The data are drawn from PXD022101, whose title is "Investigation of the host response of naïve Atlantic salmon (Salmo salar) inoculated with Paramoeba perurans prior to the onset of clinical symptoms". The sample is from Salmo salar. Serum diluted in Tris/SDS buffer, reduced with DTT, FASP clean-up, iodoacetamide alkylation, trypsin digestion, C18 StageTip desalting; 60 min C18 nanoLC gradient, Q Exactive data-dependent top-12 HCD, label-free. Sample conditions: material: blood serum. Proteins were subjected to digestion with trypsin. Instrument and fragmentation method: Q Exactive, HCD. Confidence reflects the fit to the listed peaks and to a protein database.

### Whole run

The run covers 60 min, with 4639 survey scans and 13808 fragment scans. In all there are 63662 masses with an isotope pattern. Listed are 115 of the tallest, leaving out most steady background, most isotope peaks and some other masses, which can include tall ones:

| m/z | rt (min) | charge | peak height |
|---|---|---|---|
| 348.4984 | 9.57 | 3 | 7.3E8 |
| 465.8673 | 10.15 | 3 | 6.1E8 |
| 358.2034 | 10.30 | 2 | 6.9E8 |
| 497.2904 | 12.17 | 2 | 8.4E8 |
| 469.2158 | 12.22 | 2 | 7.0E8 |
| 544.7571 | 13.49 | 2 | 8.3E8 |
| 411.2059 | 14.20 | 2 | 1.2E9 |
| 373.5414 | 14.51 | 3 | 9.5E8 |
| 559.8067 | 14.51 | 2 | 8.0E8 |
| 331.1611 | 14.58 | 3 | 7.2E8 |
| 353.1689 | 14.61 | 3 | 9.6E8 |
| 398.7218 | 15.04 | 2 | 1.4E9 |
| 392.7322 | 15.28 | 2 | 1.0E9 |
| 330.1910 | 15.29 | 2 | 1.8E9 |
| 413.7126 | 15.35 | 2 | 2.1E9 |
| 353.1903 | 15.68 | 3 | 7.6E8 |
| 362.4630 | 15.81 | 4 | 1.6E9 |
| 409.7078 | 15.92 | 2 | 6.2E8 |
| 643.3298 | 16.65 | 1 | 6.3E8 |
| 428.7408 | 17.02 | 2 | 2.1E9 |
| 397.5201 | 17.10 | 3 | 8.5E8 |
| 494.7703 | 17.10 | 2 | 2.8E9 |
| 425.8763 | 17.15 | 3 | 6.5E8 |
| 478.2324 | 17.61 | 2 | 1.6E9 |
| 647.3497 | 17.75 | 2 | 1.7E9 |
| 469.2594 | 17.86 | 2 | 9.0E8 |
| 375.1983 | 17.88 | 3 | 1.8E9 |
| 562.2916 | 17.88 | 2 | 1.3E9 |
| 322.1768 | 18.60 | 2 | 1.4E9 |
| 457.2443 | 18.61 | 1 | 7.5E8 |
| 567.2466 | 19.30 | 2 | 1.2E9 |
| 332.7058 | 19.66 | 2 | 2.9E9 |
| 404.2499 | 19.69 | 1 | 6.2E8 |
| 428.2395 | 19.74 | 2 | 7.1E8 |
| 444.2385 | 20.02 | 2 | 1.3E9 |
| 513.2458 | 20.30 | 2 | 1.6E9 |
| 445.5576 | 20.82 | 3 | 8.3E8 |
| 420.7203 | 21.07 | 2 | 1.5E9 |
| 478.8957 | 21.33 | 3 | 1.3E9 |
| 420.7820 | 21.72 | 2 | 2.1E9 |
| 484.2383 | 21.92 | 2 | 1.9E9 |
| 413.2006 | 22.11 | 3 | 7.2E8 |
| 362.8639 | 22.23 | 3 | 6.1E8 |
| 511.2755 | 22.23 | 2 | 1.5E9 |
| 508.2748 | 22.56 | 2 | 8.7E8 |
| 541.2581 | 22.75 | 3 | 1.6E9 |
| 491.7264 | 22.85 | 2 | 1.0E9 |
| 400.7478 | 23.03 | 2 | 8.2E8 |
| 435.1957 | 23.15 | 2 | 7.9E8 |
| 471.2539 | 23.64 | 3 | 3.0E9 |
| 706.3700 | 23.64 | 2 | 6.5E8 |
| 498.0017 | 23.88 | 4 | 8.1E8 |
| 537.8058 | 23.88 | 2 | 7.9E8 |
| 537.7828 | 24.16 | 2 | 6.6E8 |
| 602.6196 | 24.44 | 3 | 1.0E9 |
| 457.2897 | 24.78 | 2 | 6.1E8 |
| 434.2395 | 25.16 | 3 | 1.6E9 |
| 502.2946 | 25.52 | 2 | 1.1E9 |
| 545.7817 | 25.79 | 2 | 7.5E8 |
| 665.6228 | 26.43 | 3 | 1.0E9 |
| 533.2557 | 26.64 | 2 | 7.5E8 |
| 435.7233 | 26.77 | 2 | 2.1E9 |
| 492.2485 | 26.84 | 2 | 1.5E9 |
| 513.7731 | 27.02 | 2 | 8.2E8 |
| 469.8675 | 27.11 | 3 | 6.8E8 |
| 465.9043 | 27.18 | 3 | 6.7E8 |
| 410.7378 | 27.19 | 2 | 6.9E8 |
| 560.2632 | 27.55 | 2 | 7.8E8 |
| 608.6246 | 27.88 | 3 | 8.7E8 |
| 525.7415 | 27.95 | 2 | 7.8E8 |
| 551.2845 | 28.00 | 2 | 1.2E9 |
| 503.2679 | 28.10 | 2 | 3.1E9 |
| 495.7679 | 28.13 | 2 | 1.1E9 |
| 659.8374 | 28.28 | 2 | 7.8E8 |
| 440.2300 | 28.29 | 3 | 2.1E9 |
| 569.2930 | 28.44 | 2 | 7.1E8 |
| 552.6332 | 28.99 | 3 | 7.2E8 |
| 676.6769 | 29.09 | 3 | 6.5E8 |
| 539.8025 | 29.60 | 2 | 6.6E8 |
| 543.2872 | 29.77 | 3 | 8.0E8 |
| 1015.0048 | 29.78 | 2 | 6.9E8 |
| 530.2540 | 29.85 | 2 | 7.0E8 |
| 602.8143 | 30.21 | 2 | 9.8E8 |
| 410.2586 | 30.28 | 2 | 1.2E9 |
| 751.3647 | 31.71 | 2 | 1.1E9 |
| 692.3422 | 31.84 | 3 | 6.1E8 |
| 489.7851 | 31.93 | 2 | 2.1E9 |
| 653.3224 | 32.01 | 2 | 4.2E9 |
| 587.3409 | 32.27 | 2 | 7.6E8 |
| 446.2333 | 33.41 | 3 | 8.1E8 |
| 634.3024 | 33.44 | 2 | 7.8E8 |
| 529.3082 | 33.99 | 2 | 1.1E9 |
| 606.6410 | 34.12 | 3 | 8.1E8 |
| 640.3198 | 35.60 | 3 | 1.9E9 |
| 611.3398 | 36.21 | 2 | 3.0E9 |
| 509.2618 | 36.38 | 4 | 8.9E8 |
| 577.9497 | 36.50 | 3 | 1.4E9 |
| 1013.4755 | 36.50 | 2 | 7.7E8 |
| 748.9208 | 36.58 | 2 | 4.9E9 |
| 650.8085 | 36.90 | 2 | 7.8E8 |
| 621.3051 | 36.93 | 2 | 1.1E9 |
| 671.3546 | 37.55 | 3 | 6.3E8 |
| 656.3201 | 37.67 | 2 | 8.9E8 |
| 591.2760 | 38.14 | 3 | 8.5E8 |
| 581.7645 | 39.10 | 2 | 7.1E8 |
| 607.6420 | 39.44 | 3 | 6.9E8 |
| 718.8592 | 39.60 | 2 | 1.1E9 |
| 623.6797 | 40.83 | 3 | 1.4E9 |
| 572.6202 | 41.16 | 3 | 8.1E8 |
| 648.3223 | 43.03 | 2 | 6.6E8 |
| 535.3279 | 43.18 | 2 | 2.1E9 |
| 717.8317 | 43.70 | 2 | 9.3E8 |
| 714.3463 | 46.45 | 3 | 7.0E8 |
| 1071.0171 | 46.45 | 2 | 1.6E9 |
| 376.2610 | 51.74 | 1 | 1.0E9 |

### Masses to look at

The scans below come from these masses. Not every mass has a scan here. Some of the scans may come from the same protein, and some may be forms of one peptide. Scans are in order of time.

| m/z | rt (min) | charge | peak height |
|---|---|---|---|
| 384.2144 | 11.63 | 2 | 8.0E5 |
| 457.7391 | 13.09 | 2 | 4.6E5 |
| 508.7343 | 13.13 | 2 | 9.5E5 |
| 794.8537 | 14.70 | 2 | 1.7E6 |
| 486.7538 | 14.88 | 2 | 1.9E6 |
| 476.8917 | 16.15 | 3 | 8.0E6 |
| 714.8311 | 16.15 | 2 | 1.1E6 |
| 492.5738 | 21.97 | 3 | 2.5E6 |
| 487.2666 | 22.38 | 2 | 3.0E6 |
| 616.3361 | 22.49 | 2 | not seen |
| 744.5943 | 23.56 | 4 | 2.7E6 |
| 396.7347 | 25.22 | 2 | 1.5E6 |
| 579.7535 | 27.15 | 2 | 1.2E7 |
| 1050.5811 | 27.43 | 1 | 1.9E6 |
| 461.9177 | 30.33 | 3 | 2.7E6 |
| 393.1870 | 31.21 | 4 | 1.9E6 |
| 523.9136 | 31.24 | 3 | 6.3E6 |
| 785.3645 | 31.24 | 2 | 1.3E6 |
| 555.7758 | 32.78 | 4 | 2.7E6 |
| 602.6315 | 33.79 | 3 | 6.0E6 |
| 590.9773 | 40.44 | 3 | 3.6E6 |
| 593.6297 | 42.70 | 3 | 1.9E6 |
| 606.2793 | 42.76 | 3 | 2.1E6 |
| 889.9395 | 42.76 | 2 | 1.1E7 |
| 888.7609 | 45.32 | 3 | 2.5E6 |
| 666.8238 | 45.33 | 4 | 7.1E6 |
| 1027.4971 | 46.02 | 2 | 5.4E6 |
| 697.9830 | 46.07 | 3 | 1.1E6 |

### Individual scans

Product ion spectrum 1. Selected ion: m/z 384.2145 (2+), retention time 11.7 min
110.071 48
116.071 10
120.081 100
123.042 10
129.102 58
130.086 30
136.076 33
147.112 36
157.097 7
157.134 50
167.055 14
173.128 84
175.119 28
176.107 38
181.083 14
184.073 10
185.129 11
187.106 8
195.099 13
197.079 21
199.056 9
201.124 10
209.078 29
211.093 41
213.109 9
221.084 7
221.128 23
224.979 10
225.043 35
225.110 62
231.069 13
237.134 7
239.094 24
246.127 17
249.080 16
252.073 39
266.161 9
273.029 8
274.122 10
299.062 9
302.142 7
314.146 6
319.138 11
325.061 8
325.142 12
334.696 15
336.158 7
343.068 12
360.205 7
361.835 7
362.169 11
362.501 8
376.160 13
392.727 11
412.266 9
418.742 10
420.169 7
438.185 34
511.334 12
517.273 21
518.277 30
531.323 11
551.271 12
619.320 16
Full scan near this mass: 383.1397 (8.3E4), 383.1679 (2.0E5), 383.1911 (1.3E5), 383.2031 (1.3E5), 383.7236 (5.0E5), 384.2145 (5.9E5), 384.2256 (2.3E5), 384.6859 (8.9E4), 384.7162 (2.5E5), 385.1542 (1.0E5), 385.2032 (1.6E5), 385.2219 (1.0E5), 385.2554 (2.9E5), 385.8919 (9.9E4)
Proposed sequence: not identified

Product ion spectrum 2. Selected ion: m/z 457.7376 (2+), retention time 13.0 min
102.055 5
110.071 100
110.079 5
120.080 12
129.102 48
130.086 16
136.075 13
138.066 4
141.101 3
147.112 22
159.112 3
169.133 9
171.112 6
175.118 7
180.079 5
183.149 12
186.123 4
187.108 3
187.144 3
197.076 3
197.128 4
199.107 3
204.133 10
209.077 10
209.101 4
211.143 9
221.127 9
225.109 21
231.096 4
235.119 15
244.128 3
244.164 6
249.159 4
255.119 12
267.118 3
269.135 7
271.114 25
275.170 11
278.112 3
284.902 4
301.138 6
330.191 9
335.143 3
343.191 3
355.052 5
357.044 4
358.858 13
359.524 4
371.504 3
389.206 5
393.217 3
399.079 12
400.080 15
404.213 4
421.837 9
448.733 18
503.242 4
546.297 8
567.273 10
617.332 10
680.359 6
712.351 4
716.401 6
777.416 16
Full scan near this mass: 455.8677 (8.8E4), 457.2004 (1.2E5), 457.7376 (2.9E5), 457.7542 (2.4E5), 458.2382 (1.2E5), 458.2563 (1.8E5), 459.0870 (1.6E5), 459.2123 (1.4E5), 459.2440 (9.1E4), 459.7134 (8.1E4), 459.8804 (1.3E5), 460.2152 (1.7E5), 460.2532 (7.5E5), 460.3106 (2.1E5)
Proposed sequence: HPLYEAGK
How sure: good, 90%
Peak labels: 102.055: immonium E, 110.071: immonium H, 129.102: y1-H2O, 130.086: y1-NH3, 136.075: immonium Y, 147.112: y1, 183.149: int PL-CO, 186.123: y2-H2O, 187.108: y2-NH3, 204.133: y2, 211.143: int PL, 235.119: b2, 275.170: y3, 330.191: b3-H2O, 389.206: y7++, 404.213: y4, 448.733: prec-H2O++, 567.273: y5, 680.359: y6, 777.416: y7

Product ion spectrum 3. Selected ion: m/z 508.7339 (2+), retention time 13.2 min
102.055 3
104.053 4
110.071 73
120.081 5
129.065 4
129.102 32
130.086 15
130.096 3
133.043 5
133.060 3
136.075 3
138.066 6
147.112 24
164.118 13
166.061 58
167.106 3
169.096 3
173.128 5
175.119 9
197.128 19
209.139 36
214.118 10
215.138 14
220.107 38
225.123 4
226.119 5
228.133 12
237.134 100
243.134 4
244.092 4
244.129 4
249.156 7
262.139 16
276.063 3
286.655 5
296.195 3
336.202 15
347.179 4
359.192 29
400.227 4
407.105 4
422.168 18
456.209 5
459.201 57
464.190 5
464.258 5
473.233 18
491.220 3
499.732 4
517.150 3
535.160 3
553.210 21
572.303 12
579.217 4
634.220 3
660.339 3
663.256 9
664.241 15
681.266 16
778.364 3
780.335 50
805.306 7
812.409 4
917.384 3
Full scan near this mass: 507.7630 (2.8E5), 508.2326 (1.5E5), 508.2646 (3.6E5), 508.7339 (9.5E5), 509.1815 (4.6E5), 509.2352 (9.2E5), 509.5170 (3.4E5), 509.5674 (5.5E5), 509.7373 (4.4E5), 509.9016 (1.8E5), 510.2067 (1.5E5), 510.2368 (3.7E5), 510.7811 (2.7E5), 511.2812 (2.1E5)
Proposed sequence: VHVQMC[+57.0215]DK
How sure: firm, 99%
Peak labels: 104.053: immonium M, 110.071: immonium H, 129.102: y1-H2O, 130.086: y1-NH3, 133.043: immonium C(cam), 147.112: y1, 209.139: a2, 228.133: int VQ, 237.134: b2, 244.129: y2-H2O, 262.139: y2, 276.063: int C[+57.0215]D, 336.202: b3, 407.105: int MC[+57.0215]D, 422.168: y3, 459.201: y7++, 464.258: b4, 499.732: prec-H2O++, 535.160: int QMC[+57.0215]D, 553.210: y4, 663.256: y5-H2O, 664.241: y5-NH3, 681.266: y5, 780.335: y6

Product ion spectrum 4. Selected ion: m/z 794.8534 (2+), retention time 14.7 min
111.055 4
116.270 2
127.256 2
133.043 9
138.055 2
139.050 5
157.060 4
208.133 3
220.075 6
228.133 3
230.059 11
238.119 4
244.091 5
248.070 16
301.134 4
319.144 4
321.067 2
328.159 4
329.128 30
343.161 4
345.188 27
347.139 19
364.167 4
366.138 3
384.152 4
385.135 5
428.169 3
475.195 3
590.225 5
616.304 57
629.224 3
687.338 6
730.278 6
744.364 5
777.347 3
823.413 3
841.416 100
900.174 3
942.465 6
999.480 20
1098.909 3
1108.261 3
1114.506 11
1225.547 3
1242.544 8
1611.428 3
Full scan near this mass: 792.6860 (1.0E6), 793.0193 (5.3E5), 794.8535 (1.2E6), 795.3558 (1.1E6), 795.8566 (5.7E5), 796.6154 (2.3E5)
Proposed sequence: C[+57.0215]SVQDGTPGAP[+15.9949]GTP[+15.9949]GR
How sure: fair, 70%
Peak labels: 133.043: a1, 220.075: a2, 228.133: int VQ, 230.059: b2-H2O, 244.091: int QD, 248.070: b2, 319.144: a3, 328.159: y3-NH3, 329.128: b3-H2O, 343.161: int VQD, 345.188: y3, 347.139: b3, 475.195: b4, 590.225: b5, 616.304: y6, 687.338: y7, 730.278: b7-H2O, 744.364: y8, 823.413: y9-H2O, 841.416: y9, 942.465: y10, 999.480: y11, 1114.506: y12, 1225.547: y13-NH3

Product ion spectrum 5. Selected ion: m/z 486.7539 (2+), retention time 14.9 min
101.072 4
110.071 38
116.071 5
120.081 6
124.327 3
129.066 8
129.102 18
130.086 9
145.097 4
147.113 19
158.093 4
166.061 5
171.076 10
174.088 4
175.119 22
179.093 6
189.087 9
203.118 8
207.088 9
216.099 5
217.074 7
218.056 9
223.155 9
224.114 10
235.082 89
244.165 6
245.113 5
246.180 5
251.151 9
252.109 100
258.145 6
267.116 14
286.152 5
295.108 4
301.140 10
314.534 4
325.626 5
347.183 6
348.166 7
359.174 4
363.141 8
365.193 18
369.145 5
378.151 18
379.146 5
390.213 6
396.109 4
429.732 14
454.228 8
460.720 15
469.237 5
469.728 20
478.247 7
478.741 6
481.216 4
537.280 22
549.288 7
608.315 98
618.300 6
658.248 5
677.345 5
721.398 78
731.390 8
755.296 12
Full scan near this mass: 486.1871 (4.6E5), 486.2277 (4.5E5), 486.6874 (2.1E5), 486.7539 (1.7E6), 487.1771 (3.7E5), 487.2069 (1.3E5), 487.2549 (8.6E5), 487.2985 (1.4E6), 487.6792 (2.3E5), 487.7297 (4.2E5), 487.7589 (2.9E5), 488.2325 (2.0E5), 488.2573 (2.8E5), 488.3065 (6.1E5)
Proposed sequence: NHIAFSQR
How sure: firm, 99%
Peak labels: 101.072: immonium Q, 110.071: immonium H, 120.081: immonium F, 158.093: y1-NH3, 175.119: y1, 216.099: int SQ, 223.155: int HI-CO, 224.114: a2, 235.082: b2-NH3, 251.151: int HI, 252.109: b2, 286.152: y2-NH3, 347.183: b3-H2O, 348.166: b3-NH3, 365.193: b3, 390.213: y3, 429.732: y7++, 537.280: y4, 608.315: y5, 721.398: y6

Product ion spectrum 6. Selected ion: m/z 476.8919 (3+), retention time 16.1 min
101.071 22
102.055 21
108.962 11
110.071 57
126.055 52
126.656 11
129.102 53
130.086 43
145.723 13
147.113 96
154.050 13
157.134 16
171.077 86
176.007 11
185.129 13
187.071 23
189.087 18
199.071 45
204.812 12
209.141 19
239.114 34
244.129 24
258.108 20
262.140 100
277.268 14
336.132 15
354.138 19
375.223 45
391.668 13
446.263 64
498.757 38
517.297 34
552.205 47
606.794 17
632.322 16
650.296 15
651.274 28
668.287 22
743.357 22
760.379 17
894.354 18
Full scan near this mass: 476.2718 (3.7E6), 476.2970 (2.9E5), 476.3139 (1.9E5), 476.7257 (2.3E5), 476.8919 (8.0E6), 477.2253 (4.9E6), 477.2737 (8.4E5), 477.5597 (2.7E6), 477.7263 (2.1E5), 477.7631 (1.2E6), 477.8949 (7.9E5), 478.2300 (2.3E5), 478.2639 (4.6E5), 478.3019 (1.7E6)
Proposed sequence: ESDTHVQDAALDK
How sure: firm, 99%
Peak labels: 101.071: immonium Q, 102.055: a1, 110.071: immonium H, 129.102: y1-H2O, 130.086: y1-NH3, 147.113: y1, 157.134: int AL-CO, 185.129: int AL, 187.071: int DA, 189.087: a2, 199.071: b2-H2O, 239.114: int TH, 244.129: y2-H2O, 258.108: int DAA, 262.140: y2, 336.132: int DTH-H2O, 354.138: int DTH, 375.223: y3, 446.263: y4, 498.757: y9++, 517.297: y5, 552.205: b5-H2O, 606.794: y11++, 632.322: y6, 651.274: b6-H2O, 743.357: y7-NH3, 760.379: y7, 894.354: b8-H2O

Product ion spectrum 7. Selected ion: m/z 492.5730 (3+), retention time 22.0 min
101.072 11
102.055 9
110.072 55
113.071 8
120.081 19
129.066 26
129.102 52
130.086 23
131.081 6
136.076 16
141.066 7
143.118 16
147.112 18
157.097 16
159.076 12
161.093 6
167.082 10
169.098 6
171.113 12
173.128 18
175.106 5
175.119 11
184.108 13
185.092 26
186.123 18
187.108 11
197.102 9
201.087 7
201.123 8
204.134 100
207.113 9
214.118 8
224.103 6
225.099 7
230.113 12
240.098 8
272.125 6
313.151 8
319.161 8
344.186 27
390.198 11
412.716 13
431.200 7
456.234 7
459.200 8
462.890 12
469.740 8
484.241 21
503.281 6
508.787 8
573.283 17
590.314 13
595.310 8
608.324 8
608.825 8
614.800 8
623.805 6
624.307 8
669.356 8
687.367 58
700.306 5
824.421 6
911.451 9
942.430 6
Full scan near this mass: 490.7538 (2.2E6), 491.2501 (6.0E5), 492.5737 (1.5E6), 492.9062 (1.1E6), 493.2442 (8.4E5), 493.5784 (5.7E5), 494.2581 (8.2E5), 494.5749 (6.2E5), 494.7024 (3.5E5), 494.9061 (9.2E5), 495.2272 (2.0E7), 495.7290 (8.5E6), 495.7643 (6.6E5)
Proposed sequence: AGTTSFSHPSLADGK
How sure: good, 90%
Peak labels: 101.072: a2, 110.072: immonium H, 120.081: immonium F, 129.066: b2, 129.102: y1-H2O, 130.086: y1-NH3, 131.081: int GT-CO, 141.066: int GT-H2O, 147.112: y1, 157.097: int PS-CO, 159.076: int GT, 167.082: int PS-H2O, 173.128: int SL-CO, 185.092: int PS, 186.123: y2-H2O, 187.108: y2-NH3, 197.102: int SH-CO, 201.123: int SL, 204.134: y2, 225.099: int SH, 230.113: b3, 313.151: b4-H2O, 319.161: y3, 344.186: y7++, 390.198: y4, 412.716: y8++, 456.234: y9++, 459.200: int SFSH, 484.241: int PSLAD, 503.281: y5, 573.283: y11++, 590.314: y6, 614.800: y12-H2O++, 623.805: y12++, 624.307: y12++ M+1, 669.356: y7-H2O, 687.367: y7, 824.421: y8, 911.451: y9

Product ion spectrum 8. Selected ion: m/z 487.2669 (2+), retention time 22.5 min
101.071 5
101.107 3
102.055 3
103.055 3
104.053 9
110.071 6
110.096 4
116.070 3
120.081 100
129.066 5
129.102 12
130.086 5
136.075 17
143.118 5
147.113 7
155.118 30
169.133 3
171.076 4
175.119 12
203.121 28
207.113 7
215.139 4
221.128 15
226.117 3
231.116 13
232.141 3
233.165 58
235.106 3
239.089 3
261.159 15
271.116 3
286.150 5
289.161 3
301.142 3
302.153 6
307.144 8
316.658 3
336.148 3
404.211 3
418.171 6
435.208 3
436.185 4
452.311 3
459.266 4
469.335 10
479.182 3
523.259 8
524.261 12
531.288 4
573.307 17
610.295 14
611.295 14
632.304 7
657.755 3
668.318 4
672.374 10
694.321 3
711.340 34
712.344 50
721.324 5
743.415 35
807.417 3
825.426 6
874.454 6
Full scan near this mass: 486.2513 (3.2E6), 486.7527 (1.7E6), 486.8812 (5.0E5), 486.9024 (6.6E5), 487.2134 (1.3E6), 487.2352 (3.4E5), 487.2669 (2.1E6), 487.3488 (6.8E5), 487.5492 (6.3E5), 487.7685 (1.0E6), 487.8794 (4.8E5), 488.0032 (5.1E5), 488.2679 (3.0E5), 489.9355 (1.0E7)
Proposed sequence: VMAVNNIGR
How sure: firm, 99%
Peak labels: 104.053: immonium M, 175.119: y1, 203.121: a2, 231.116: b2, 232.141: y2, 302.153: b3, 459.266: y4, 573.307: y5, 611.295: b6-H2O, 672.374: y6, 743.415: y7, 874.454: y8

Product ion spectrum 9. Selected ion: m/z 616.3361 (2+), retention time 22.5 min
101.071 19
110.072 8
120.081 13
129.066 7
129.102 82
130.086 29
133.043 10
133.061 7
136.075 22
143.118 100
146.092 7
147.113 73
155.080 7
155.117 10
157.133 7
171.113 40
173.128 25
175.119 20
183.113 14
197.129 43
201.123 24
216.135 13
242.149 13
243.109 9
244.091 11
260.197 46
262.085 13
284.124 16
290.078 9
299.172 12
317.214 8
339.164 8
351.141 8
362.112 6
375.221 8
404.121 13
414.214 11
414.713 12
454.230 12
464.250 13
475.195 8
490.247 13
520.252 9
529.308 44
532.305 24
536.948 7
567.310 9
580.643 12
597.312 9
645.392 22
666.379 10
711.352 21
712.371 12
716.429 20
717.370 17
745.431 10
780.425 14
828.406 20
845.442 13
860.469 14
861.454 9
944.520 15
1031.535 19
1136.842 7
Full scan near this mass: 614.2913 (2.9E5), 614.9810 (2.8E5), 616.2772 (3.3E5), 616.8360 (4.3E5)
Proposed sequence: LSSGGNALSQGIK
How sure: firm, 99%
Peak labels: 101.071: immonium Q, 129.102: y1-H2O, 130.086: y1-NH3, 147.113: y1, 173.128: a2, 183.113: b2-H2O, 201.123: b2, 243.109: int GNA, 260.197: y2, 299.172: int NAL, 317.214: y3, 464.250: y10-NH3++, 532.305: y5, 645.392: y6, 716.429: y7, 944.520: y10, 1031.535: y11

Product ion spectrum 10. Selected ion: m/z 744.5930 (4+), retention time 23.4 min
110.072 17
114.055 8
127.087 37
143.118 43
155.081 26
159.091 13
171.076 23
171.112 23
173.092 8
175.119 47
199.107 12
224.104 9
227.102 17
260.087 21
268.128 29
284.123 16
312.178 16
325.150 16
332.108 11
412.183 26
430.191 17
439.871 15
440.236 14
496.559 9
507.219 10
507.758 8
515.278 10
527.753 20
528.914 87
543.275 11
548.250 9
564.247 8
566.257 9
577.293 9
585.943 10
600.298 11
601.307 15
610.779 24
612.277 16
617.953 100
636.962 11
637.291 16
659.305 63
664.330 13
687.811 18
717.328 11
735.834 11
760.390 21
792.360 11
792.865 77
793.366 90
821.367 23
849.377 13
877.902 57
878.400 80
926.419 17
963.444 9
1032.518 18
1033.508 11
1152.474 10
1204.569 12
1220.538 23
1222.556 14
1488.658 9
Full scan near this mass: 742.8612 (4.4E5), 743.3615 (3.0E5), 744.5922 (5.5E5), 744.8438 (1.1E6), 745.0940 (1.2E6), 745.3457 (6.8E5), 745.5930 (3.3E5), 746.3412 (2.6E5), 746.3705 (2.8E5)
Proposed sequence: GLSGDLGPEGPSGPP[+15.9949]GPP[+15.9949]GPP[+15.9949]GSGGGQSHQHR
How sure: fair, 70%
Peak labels: 110.072: immonium H, 127.087: int GP-CO, 143.118: a2, 155.081: int GP, 171.076: int P[+15.9949]G, 171.112: b2, 175.119: y1, 199.107: int PE-CO, 227.102: int PE, 260.087: int SGD, 268.128: int GPP[+15.9949], 284.123: int GPE, 312.178: y2, 325.150: int GPP[+15.9949]G, 412.183: b5-H2O, 430.191: b5, 439.871: y13+++, 440.236: y3, 496.559: y15+++, 515.278: a6, 528.914: y16+++, 543.275: b6, 577.293: y4, 600.298: b7, 610.779: y12++, 617.953: y19+++, 636.962: y20+++, 637.291: y20+++ M+1, 659.305: y13++, 664.330: y5, 687.811: y14++, 717.328: y23+++, 735.834: y15-NH3++, 792.865: y16++, 793.366: y16++ M+1, 821.367: y17++, 877.902: y18++, 878.400: y18++ M+1, 926.419: y19++, 963.444: y9, 1220.538: y12

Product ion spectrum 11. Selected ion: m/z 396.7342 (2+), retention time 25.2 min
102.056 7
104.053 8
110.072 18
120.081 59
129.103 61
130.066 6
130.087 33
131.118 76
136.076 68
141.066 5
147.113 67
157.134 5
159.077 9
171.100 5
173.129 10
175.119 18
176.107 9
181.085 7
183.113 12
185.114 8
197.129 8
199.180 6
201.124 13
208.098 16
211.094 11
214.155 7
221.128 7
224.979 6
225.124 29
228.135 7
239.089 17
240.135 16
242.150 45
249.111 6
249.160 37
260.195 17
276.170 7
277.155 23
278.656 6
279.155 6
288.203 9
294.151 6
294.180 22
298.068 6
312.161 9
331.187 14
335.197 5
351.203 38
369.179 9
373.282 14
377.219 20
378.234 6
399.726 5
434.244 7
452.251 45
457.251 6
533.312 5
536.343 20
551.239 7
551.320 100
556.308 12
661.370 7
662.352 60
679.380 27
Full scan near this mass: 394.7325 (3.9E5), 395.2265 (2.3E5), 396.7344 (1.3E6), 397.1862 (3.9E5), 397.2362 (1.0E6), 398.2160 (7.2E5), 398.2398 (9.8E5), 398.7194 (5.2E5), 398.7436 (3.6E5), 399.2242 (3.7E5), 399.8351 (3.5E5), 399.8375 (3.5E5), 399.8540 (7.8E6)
Proposed sequence: LQVTGFK
How sure: firm, 99%
Peak labels: 120.081: immonium F, 129.103: y1-H2O, 130.087: y1-NH3, 141.066: int TG-H2O, 147.113: y1, 159.077: int TG, 173.129: int VT-CO, 183.113: int VT-H2O, 201.124: int VT, 214.155: a2, 225.124: b2-NH3, 228.135: int QV, 242.150: b2, 276.170: y2-H2O, 277.155: y2-NH3, 294.180: y2, 331.187: y6-H2O++, 351.203: y3, 434.244: y4-H2O, 452.251: y4, 533.312: y5-H2O, 551.320: y5, 661.370: y6-H2O, 662.352: y6-NH3, 679.380: y6

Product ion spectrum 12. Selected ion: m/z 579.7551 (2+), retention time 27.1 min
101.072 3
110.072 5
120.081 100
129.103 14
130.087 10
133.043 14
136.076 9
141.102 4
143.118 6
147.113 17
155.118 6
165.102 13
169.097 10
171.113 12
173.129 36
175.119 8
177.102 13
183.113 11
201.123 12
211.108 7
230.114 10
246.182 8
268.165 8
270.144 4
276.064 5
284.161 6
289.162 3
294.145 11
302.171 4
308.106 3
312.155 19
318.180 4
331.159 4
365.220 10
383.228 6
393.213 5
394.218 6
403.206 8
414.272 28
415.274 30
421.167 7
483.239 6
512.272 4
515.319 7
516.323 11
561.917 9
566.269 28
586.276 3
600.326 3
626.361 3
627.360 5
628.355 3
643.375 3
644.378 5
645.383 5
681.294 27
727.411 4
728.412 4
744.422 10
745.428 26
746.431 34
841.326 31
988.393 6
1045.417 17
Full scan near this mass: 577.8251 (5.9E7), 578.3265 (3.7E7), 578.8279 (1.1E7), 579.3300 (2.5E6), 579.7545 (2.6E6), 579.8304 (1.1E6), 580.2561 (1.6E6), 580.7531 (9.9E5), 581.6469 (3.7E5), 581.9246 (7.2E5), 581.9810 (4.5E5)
Proposed sequence: LGFC[+57.0215]DYNNR
How sure: firm, 99%
Peak labels: 120.081: immonium F, 133.043: immonium C(cam), 136.076: immonium Y, 143.118: a2, 171.113: b2, 175.119: y1, 289.162: y2, 318.180: b3, 403.206: y3, 421.167: y6++, 566.269: y4, 681.294: y5, 841.326: y6, 988.393: y7, 1045.417: y8

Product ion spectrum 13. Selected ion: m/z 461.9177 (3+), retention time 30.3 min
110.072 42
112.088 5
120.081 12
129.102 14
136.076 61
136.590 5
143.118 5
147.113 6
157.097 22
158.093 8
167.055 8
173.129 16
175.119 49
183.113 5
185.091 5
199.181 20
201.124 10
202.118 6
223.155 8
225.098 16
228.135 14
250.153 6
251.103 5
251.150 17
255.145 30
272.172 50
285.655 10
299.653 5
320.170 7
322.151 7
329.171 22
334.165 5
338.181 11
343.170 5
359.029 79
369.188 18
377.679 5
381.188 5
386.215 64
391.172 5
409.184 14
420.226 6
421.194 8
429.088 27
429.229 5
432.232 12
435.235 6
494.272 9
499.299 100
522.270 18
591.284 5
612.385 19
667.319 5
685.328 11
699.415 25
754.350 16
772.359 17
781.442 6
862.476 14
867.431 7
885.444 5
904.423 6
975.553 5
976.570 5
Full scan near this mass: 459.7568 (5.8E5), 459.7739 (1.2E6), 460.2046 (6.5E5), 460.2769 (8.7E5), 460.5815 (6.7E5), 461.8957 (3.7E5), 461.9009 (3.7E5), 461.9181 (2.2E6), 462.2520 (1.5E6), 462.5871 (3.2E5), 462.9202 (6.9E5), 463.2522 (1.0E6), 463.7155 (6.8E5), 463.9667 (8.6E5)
Proposed sequence: SPSHLYSIINPR
How sure: firm, 99%
Peak labels: 110.072: immonium H, 112.088: immonium R-NH3, 136.076: immonium Y, 136.590: y2++, 157.097: a2, 158.093: y1-NH3, 173.129: int SI-CO, 175.119: y1, 183.113: int SI-H2O, 185.091: b2, 201.124: int SI, 223.155: int HL-CO, 225.098: int SH, 228.135: int IN, 250.153: y4++, 251.103: int YS, 251.150: int HL, 255.145: y2-NH3, 272.172: y2, 320.170: int SHL-H2O, 322.151: int PSH, 334.165: b6-H2O++, 338.181: int SHL, 343.170: b6++, 369.188: y3-NH3, 377.679: b7-H2O++, 381.188: a4, 386.215: y3, 391.172: b4-H2O, 409.184: b4, 435.235: int PSHL, 494.272: a5, 499.299: y4, 522.270: b5, 612.385: y5, 667.319: b6-H2O, 685.328: b6, 699.415: y6, 754.350: b7-H2O, 772.359: b7, 862.476: y7, 867.431: b8-H2O, 885.444: b8, 975.553: y8

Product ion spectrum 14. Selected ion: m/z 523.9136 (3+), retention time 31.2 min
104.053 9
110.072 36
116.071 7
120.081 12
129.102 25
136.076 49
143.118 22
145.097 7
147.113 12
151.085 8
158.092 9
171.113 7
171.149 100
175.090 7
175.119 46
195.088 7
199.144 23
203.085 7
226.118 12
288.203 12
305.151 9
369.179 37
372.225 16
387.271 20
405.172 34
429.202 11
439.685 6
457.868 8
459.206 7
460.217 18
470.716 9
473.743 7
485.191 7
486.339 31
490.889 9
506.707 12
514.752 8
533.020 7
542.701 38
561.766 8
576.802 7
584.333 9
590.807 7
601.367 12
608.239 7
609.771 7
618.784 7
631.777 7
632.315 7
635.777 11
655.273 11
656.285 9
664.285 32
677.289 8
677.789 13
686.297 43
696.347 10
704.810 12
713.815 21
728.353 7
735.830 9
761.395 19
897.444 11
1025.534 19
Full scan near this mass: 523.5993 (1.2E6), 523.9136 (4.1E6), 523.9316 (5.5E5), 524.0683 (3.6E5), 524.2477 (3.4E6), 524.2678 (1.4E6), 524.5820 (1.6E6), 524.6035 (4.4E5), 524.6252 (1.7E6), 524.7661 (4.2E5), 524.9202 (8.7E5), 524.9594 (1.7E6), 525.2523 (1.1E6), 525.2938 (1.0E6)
Proposed sequence: VVTAVEGDC[+57.0215]DVVLR, carrying a calcium ion in place of two protons (+37.947 Da) at an undetermined site
How sure: good, 90%
Peak labels: 158.092: y1-NH3, 171.149: a2, 175.119: y1, 199.144: b2, 288.203: y2, 387.271: y3, 457.868: y12+++, 486.339: y4, 490.889: y13+++, 601.367: y5, 635.777: y11++, 677.289: y12-H2O++, 677.789: y12-NH3++, 686.297: y12++, 735.830: y13++, 761.395: y6

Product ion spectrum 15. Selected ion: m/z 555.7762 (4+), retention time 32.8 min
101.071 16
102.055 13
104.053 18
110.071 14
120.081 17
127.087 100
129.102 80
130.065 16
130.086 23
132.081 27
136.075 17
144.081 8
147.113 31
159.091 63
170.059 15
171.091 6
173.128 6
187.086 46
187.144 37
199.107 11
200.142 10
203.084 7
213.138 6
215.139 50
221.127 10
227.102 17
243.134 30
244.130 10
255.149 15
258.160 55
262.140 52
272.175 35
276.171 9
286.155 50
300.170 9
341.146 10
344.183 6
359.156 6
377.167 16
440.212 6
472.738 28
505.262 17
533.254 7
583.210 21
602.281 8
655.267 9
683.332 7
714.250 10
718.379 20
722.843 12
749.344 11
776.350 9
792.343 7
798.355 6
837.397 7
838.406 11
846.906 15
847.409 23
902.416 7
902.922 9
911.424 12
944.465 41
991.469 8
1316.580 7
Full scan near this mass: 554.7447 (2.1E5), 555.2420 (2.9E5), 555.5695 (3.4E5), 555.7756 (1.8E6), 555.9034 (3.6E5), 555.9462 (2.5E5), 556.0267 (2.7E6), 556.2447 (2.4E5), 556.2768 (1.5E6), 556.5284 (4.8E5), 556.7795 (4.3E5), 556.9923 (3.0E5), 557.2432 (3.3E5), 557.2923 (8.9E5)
Proposed sequence: VWLETFKDEQPENVKDDK
How sure: firm, 99%
Peak labels: 101.071: immonium Q, 102.055: immonium E, 120.081: immonium F, 129.102: y1-H2O, 130.086: y1-NH3, 147.113: y1, 159.091: immonium W, 199.107: int PE-CO, 215.139: int LE-CO, 227.102: int PE, 243.134: int LE, 244.130: y2-H2O, 258.160: a2, 262.140: y2, 272.175: int WL-CO, 276.171: int FK, 286.155: b2, 300.170: int WL, 341.146: int PEN, 344.183: int LET, 359.156: y3-H2O, 377.167: y3, 440.212: int PENV, 472.738: y8++, 505.262: y4, 683.332: int PENVKD, 718.379: y6, 722.843: y12++, 846.906: y14++, 847.409: y7, 902.416: y15-H2O++, 902.922: y15-NH3++, 911.424: y15++, 944.465: y8, 1316.580: y11

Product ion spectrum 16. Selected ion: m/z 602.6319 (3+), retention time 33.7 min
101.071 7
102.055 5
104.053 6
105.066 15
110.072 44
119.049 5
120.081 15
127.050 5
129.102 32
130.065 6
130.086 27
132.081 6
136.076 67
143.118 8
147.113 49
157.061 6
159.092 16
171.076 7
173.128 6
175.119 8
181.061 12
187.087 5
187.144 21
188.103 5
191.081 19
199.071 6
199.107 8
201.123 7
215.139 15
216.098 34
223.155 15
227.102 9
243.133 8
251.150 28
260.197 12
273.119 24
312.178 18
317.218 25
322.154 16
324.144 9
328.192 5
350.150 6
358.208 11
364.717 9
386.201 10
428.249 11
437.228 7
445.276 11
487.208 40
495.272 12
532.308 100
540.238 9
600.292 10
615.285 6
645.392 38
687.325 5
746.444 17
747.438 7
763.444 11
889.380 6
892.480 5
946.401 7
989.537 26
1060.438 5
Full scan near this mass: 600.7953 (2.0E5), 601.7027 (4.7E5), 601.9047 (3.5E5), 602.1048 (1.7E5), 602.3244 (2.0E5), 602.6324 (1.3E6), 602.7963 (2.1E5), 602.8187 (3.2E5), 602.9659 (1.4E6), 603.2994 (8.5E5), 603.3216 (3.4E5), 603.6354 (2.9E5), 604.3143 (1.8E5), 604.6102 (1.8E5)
Proposed sequence: YWHLSSDGNTLSQGIK
How sure: firm, 99%
Peak labels: 101.071: immonium Q, 110.072: immonium H, 129.102: y1-H2O, 130.086: y1-NH3, 136.076: immonium Y, 147.113: y1, 159.092: immonium W, 173.128: int LS-CO, 187.144: int TL-CO, 188.103: int NT-CO, 201.123: int LS, 215.139: int TL, 216.098: int NT, 223.155: int HL-CO, 251.150: int HL, 260.197: y2, 273.119: int GNT, 317.218: y3, 322.154: a2, 324.144: int WH, 350.150: b2, 364.717: y7-H2O++, 386.201: int GNTL, 428.249: y4-NH3, 437.228: int WHL, 445.276: y4, 487.208: b3, 532.308: y5, 600.292: b4, 645.392: y6, 687.325: b5, 746.444: y7, 889.380: b7, 946.401: b8, 1060.438: b9

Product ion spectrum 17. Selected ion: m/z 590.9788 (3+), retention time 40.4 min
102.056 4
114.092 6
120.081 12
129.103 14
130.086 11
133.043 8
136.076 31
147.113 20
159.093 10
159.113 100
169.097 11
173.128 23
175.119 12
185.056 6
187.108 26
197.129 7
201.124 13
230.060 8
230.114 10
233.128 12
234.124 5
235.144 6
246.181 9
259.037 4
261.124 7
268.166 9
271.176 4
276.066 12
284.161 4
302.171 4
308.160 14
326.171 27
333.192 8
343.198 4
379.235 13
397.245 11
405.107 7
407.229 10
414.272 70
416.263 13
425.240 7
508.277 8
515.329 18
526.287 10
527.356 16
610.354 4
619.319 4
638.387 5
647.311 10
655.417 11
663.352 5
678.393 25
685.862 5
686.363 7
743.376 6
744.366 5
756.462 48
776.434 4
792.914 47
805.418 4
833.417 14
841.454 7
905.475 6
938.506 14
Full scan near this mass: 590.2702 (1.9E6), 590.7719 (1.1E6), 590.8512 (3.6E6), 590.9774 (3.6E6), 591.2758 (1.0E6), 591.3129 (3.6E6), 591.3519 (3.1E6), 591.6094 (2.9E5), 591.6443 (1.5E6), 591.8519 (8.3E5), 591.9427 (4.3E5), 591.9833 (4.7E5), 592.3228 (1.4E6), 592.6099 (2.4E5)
Proposed sequence: SVVDRFEPYYVQIR
How sure: firm, 99%
Peak labels: 102.056: immonium E, 120.081: immonium F, 136.076: immonium Y, 159.113: a2, 169.097: b2-H2O, 175.119: y1, 187.108: b2, 233.128: int PY-CO, 261.124: int PY, 268.166: b3-H2O, 271.176: y2-NH3, 416.263: y3, 515.329: y4, 678.393: y5, 685.862: y10++, 686.363: b6-H2O, 743.376: y11++, 792.914: y12++, 805.418: a7, 833.417: b7, 841.454: y6, 938.506: y7

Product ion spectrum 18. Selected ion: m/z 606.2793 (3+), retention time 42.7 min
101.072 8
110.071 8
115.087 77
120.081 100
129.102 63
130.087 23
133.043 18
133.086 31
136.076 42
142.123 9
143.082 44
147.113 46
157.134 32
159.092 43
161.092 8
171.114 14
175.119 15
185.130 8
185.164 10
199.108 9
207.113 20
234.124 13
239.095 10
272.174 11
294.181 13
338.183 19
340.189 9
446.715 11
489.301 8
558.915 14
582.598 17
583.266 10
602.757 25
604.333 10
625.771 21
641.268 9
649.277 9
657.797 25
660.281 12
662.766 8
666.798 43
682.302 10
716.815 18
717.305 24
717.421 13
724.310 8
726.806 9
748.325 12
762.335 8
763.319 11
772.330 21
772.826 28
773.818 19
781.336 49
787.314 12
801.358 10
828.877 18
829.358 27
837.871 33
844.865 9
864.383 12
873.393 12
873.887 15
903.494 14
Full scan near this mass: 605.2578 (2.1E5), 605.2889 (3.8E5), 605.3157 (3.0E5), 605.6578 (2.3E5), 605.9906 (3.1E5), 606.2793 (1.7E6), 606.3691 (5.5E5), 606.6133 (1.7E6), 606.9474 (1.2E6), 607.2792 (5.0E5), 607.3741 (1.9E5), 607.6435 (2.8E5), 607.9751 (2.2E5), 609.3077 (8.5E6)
Proposed sequence: AAINDGINLSGEGLC[+57.0215]FK and a calcium ion in place of two protons (+37.947 Da), position not fixed by the fragments
How sure: tentative, 40%
Peak labels: 115.087: a2, 120.081: immonium F, 129.102: y1-H2O, 130.087: y1-NH3, 133.043: immonium C(cam), 143.082: b2, 147.113: y1, 157.134: int AI-CO, 171.114: int GI, 185.130: int AI, 294.181: y2, 582.598: y16+++, 657.797: y12-H2O++, 666.798: y12++, 724.310: y13++, 772.330: y14-H2O++, 772.826: y14-NH3++, 781.336: y14++, 828.877: y15-H2O++, 829.358: y15-NH3++, 837.871: y15++, 864.383: y16-H2O++, 873.393: y16++, 873.887: y16++ M+1

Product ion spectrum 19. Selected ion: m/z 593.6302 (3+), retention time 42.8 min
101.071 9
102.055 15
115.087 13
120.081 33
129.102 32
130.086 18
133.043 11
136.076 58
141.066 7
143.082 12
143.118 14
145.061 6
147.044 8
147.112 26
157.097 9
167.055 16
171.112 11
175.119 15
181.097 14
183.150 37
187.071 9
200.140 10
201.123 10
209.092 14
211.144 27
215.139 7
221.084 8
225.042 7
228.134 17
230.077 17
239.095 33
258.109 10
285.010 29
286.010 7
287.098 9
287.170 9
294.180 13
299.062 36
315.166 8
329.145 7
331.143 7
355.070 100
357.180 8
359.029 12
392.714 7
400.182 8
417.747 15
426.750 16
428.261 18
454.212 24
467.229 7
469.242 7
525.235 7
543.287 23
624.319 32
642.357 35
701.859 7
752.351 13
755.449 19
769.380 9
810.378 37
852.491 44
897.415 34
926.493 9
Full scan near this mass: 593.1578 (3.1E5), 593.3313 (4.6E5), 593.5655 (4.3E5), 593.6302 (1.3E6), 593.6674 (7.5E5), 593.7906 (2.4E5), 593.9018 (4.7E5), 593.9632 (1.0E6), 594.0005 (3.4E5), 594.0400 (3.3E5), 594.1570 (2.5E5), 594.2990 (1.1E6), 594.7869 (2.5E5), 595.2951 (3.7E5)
Proposed sequence: AAINDGINLSGEGLC[+57.0215]FK
How sure: firm, 99%
Peak labels: 102.055: immonium E, 115.087: a2, 120.081: immonium F, 129.102: y1-H2O, 130.086: y1-NH3, 133.043: immonium C(cam), 143.082: b2, 147.112: y1, 287.098: int NDG, 294.180: y2, 315.166: int NLS, 331.143: int GLC[+57.0215], 357.180: int GEGL, 400.182: int INDG, 454.212: y3, 467.229: b5-H2O, 525.235: b6-NH3, 624.319: y5, 752.351: b8-NH3, 769.380: b8, 810.378: y7, 897.415: y8

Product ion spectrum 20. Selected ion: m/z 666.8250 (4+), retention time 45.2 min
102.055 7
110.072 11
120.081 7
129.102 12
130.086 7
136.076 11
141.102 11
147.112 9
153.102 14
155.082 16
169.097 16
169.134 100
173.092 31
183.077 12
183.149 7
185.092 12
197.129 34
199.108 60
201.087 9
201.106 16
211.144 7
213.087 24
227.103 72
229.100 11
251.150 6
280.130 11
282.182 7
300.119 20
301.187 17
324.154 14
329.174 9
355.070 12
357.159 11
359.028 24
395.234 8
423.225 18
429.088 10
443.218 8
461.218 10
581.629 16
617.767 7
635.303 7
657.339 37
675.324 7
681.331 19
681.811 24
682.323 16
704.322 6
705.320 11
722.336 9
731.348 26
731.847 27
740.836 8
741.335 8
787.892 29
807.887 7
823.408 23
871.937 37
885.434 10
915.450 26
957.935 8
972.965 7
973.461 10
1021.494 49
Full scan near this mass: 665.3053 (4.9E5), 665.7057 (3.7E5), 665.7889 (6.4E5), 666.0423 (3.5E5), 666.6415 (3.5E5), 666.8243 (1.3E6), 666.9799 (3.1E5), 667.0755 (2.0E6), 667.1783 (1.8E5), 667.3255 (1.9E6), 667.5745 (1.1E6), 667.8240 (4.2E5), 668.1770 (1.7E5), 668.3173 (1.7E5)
Proposed sequence: not identified

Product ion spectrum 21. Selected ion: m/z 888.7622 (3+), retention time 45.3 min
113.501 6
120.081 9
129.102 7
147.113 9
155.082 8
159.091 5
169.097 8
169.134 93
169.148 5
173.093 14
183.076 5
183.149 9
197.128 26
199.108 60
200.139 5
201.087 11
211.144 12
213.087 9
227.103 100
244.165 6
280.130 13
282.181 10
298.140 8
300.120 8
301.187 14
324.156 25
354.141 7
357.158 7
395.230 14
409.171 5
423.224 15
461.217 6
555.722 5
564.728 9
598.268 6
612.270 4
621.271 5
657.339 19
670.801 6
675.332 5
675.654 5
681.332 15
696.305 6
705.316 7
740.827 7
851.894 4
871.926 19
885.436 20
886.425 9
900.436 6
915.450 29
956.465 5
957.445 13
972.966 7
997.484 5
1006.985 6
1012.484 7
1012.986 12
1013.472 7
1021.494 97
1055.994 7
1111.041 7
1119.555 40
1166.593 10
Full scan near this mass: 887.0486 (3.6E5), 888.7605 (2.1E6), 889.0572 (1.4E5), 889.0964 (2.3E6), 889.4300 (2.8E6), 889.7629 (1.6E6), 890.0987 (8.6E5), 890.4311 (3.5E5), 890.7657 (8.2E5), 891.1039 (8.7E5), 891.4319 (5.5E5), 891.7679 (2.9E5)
Proposed sequence: none found

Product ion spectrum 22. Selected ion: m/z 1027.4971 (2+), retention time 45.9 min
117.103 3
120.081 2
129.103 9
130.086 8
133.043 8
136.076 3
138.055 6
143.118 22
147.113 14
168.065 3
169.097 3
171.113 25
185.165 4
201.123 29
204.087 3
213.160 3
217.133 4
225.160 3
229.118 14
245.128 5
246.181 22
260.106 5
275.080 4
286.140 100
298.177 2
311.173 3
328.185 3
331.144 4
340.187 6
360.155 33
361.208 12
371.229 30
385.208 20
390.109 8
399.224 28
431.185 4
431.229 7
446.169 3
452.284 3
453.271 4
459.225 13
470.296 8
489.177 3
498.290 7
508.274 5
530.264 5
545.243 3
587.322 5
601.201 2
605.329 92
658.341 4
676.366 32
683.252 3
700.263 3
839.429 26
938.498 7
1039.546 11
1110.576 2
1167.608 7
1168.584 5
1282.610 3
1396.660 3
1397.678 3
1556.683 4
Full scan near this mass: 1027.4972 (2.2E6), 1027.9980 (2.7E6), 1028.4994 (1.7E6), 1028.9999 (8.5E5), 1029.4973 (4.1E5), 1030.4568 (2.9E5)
Proposed sequence: GIDIVC[+57.0215]NDGATVYAPFDVK
How sure: fair, 80%
Also possible: GLDIVC[+57.0215]NDGATVYAPFDVK, speculative, 20%
Mass alone cannot separate the I and L versions.
Peak labels (best match): 120.081: immonium F, 129.103: y1-H2O, 130.086: y1-NH3, 133.043: immonium C(cam), 136.076: immonium Y, 143.118: a2, 147.113: y1, 169.097: int AP, 171.113: b2, 185.165: int IV-CO, 201.123: int TV, 213.160: int IV, 217.133: int PF-CO, 229.118: int ID, 245.128: int PF, 246.181: y2, 260.106: int VC[+57.0215], 275.080: int C[+57.0215]N, 286.140: b3, 328.185: int DIV, 360.155: int PFD, 361.208: y3, 371.229: a4, 390.109: int C[+57.0215]ND, 399.224: b4, 431.229: int VYAP, 459.225: int PFDV, 470.296: a5, 489.177: int VC[+57.0215]ND, 498.290: b5, 508.274: y4, 587.322: y5-H2O, 605.329: y5, 676.366: y6, 839.429: y7, 938.498: y8, 1039.546: y9, 1110.576: y10, 1167.608: y11

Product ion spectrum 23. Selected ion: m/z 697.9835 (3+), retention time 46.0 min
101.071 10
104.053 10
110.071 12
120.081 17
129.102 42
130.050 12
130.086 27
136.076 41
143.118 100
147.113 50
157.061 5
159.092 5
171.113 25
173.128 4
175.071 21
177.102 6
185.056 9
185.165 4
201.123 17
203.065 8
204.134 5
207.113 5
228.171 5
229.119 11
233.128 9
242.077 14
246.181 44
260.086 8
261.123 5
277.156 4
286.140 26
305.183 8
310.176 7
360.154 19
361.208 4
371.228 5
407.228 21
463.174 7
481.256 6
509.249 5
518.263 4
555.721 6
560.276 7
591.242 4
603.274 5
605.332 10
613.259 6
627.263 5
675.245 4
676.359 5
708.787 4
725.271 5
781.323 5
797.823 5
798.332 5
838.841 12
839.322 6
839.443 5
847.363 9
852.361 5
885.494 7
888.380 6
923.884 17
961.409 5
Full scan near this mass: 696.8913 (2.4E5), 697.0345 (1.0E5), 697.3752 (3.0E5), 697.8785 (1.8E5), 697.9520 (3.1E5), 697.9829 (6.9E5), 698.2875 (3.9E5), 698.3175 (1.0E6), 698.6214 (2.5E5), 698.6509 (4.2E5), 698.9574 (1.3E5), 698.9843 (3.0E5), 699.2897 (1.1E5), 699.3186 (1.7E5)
Proposed sequence: GIDIVC[+57.0215]NDGATVYAPFDVK with a calcium ion in place of two protons (+37.947 Da); the site is not settled
How sure: tentative, 45%
Also possible: GLDIVC[+57.0215]NDGATVYAPFDVK plus a calcium ion in place of two protons (+37.947 Da), site not determined, tentative, 45%
Mass alone cannot separate the I and L versions.
Peak labels (best match): 120.081: immonium F, 129.102: y1-H2O, 130.086: y1-NH3, 136.076: immonium Y, 143.118: a2, 147.113: y1, 171.113: b2, 173.128: int TV-CO, 201.123: int TV, 228.171: y2-H2O, 229.119: int ID, 246.181: y2, 286.140: b3, 360.154: int PFD, 361.208: y3, 605.332: y5, 676.359: y6, 797.823: y14++, 838.841: y15-NH3++, 847.363: y15++, 961.409: y17++

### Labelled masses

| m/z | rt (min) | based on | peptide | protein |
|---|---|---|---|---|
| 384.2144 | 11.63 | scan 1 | unassigned | - |
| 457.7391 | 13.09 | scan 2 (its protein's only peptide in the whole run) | HPLYEAGK | Cytosolic non-specific dipeptidase (A0A1S3RX09) (rests on one peptide) |
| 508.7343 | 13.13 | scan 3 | VHVQMC[+57.0215]DK | Leukocyte cell-derived chemotaxin-2 isoform X1 (A0A1S3RSY3) |
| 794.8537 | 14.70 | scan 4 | C[+57.0215]SVQDGTPGAP[+15.9949]GTP[+15.9949]GR (uncertain) | C1QC, if the peptide is right |
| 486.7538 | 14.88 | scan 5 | NHIAFSQR | TCO2 |
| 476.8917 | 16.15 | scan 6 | ESDTHVQDAALDK | TCO2 |
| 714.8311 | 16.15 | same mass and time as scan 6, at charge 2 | ESDTHVQDAALDK | TCO2 |
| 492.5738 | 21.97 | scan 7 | AGTTSFSHPSLADGK | thbs4a |
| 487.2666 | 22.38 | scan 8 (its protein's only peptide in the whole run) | VMAVNNIGR | Receptor-type tyrosine-protein phosphatase F (A0ABM3CV27) (rests on one peptide) |
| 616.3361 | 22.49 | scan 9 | LSSGGNALSQGIK | a variant or close relative of TCO2 |
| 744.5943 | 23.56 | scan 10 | GLSGDLGPEGPSGPP[+15.9949]GPP[+15.9949]GPP[+15.9949]GSGGGQSHQHR (uncertain) | C1QC, if the peptide is right |
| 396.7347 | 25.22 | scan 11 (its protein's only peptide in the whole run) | LQVTGFK | Microfibril-associated glycoprotein 4 (A0ABM3EG48) (rests on one peptide) |
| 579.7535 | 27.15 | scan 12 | LGFC[+57.0215]DYNNR | C1QC |
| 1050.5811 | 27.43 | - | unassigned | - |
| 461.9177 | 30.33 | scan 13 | SPSHLYSIINPR | thbs4a |
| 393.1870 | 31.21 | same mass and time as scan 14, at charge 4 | VVTAVEGDC[+57.0215]DVVLR plus a calcium ion in place of two protons (+37.947 Da), site not determined | ahsg2 |
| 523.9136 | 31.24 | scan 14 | VVTAVEGDC[+57.0215]DVVLR, carrying a calcium ion in place of two protons (+37.947 Da) at an undetermined site | ahsg2 |
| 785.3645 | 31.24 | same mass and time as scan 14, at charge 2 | VVTAVEGDC[+57.0215]DVVLR, carrying a calcium ion in place of two protons (+37.947 Da) at an undetermined site | ahsg2 |
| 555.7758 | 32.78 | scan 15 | VWLETFKDEQPENVKDDK | C1QC |
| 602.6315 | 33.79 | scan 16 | YWHLSSDGNTLSQGIK | TCO2 |
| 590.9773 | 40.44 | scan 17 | SVVDRFEPYYVQIR | apoea |
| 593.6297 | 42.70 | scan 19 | AAINDGINLSGEGLC[+57.0215]FK | Leukocyte cell-derived chemotaxin-2 isoform X1 (A0A1S3RSY3) |
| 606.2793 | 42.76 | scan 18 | AAINDGINLSGEGLC[+57.0215]FK plus a calcium ion in place of two protons (+37.947 Da), site not determined (only a guess) | Leukocyte cell-derived chemotaxin-2 isoform X1 (A0A1S3RSY3), if the peptide is right |
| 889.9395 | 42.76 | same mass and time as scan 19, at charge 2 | AAINDGINLSGEGLC[+57.0215]FK | Leukocyte cell-derived chemotaxin-2 isoform X1 (A0A1S3RSY3) |
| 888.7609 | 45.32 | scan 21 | unassigned | - |
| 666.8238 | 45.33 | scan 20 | unassigned | - |
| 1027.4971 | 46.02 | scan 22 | GIDIVC[+57.0215]NDGATVYAPFDVK (I or L uncertain) | Leukocyte cell-derived chemotaxin-2 isoform X1 (A0A1S3RSY3) |
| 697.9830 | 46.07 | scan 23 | GIDIVC[+57.0215]NDGATVYAPFDVK with a calcium ion in place of two protons (+37.947 Da) (unlocalised) (I or L uncertain) | Leukocyte cell-derived chemotaxin-2 isoform X1 (A0A1S3RSY3) |

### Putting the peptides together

- Scans 3, 19, 22 and 23: 3 peptides of Leukocyte cell-derived chemotaxin-2 isoform X1 (LOC106604583, A0A1S3RSY3). These scans cover residues 101-119, 133-149 and 185-192 of its 199 residues. Scan 18 may belong here too.
- Scans 5, 6, 9 and 16: 4 peptides of Transcobalamin-2 (TCO2, C0H8M3) or of its close relatives.
- Scans 7 and 13: 2 peptides of Thrombospondin-4a (thbs4a, A0A1S3PF42). These scans cover residues 65-76 and 104-118 of its 946 residues.
- Scans 12 and 15: 2 peptides of Complement C1q subcomponent subunit C (C1QC, B5X3K9). These scans cover residues 185-193 and 213-230 of its 247 residues. Scans 4 and 10 may belong here too.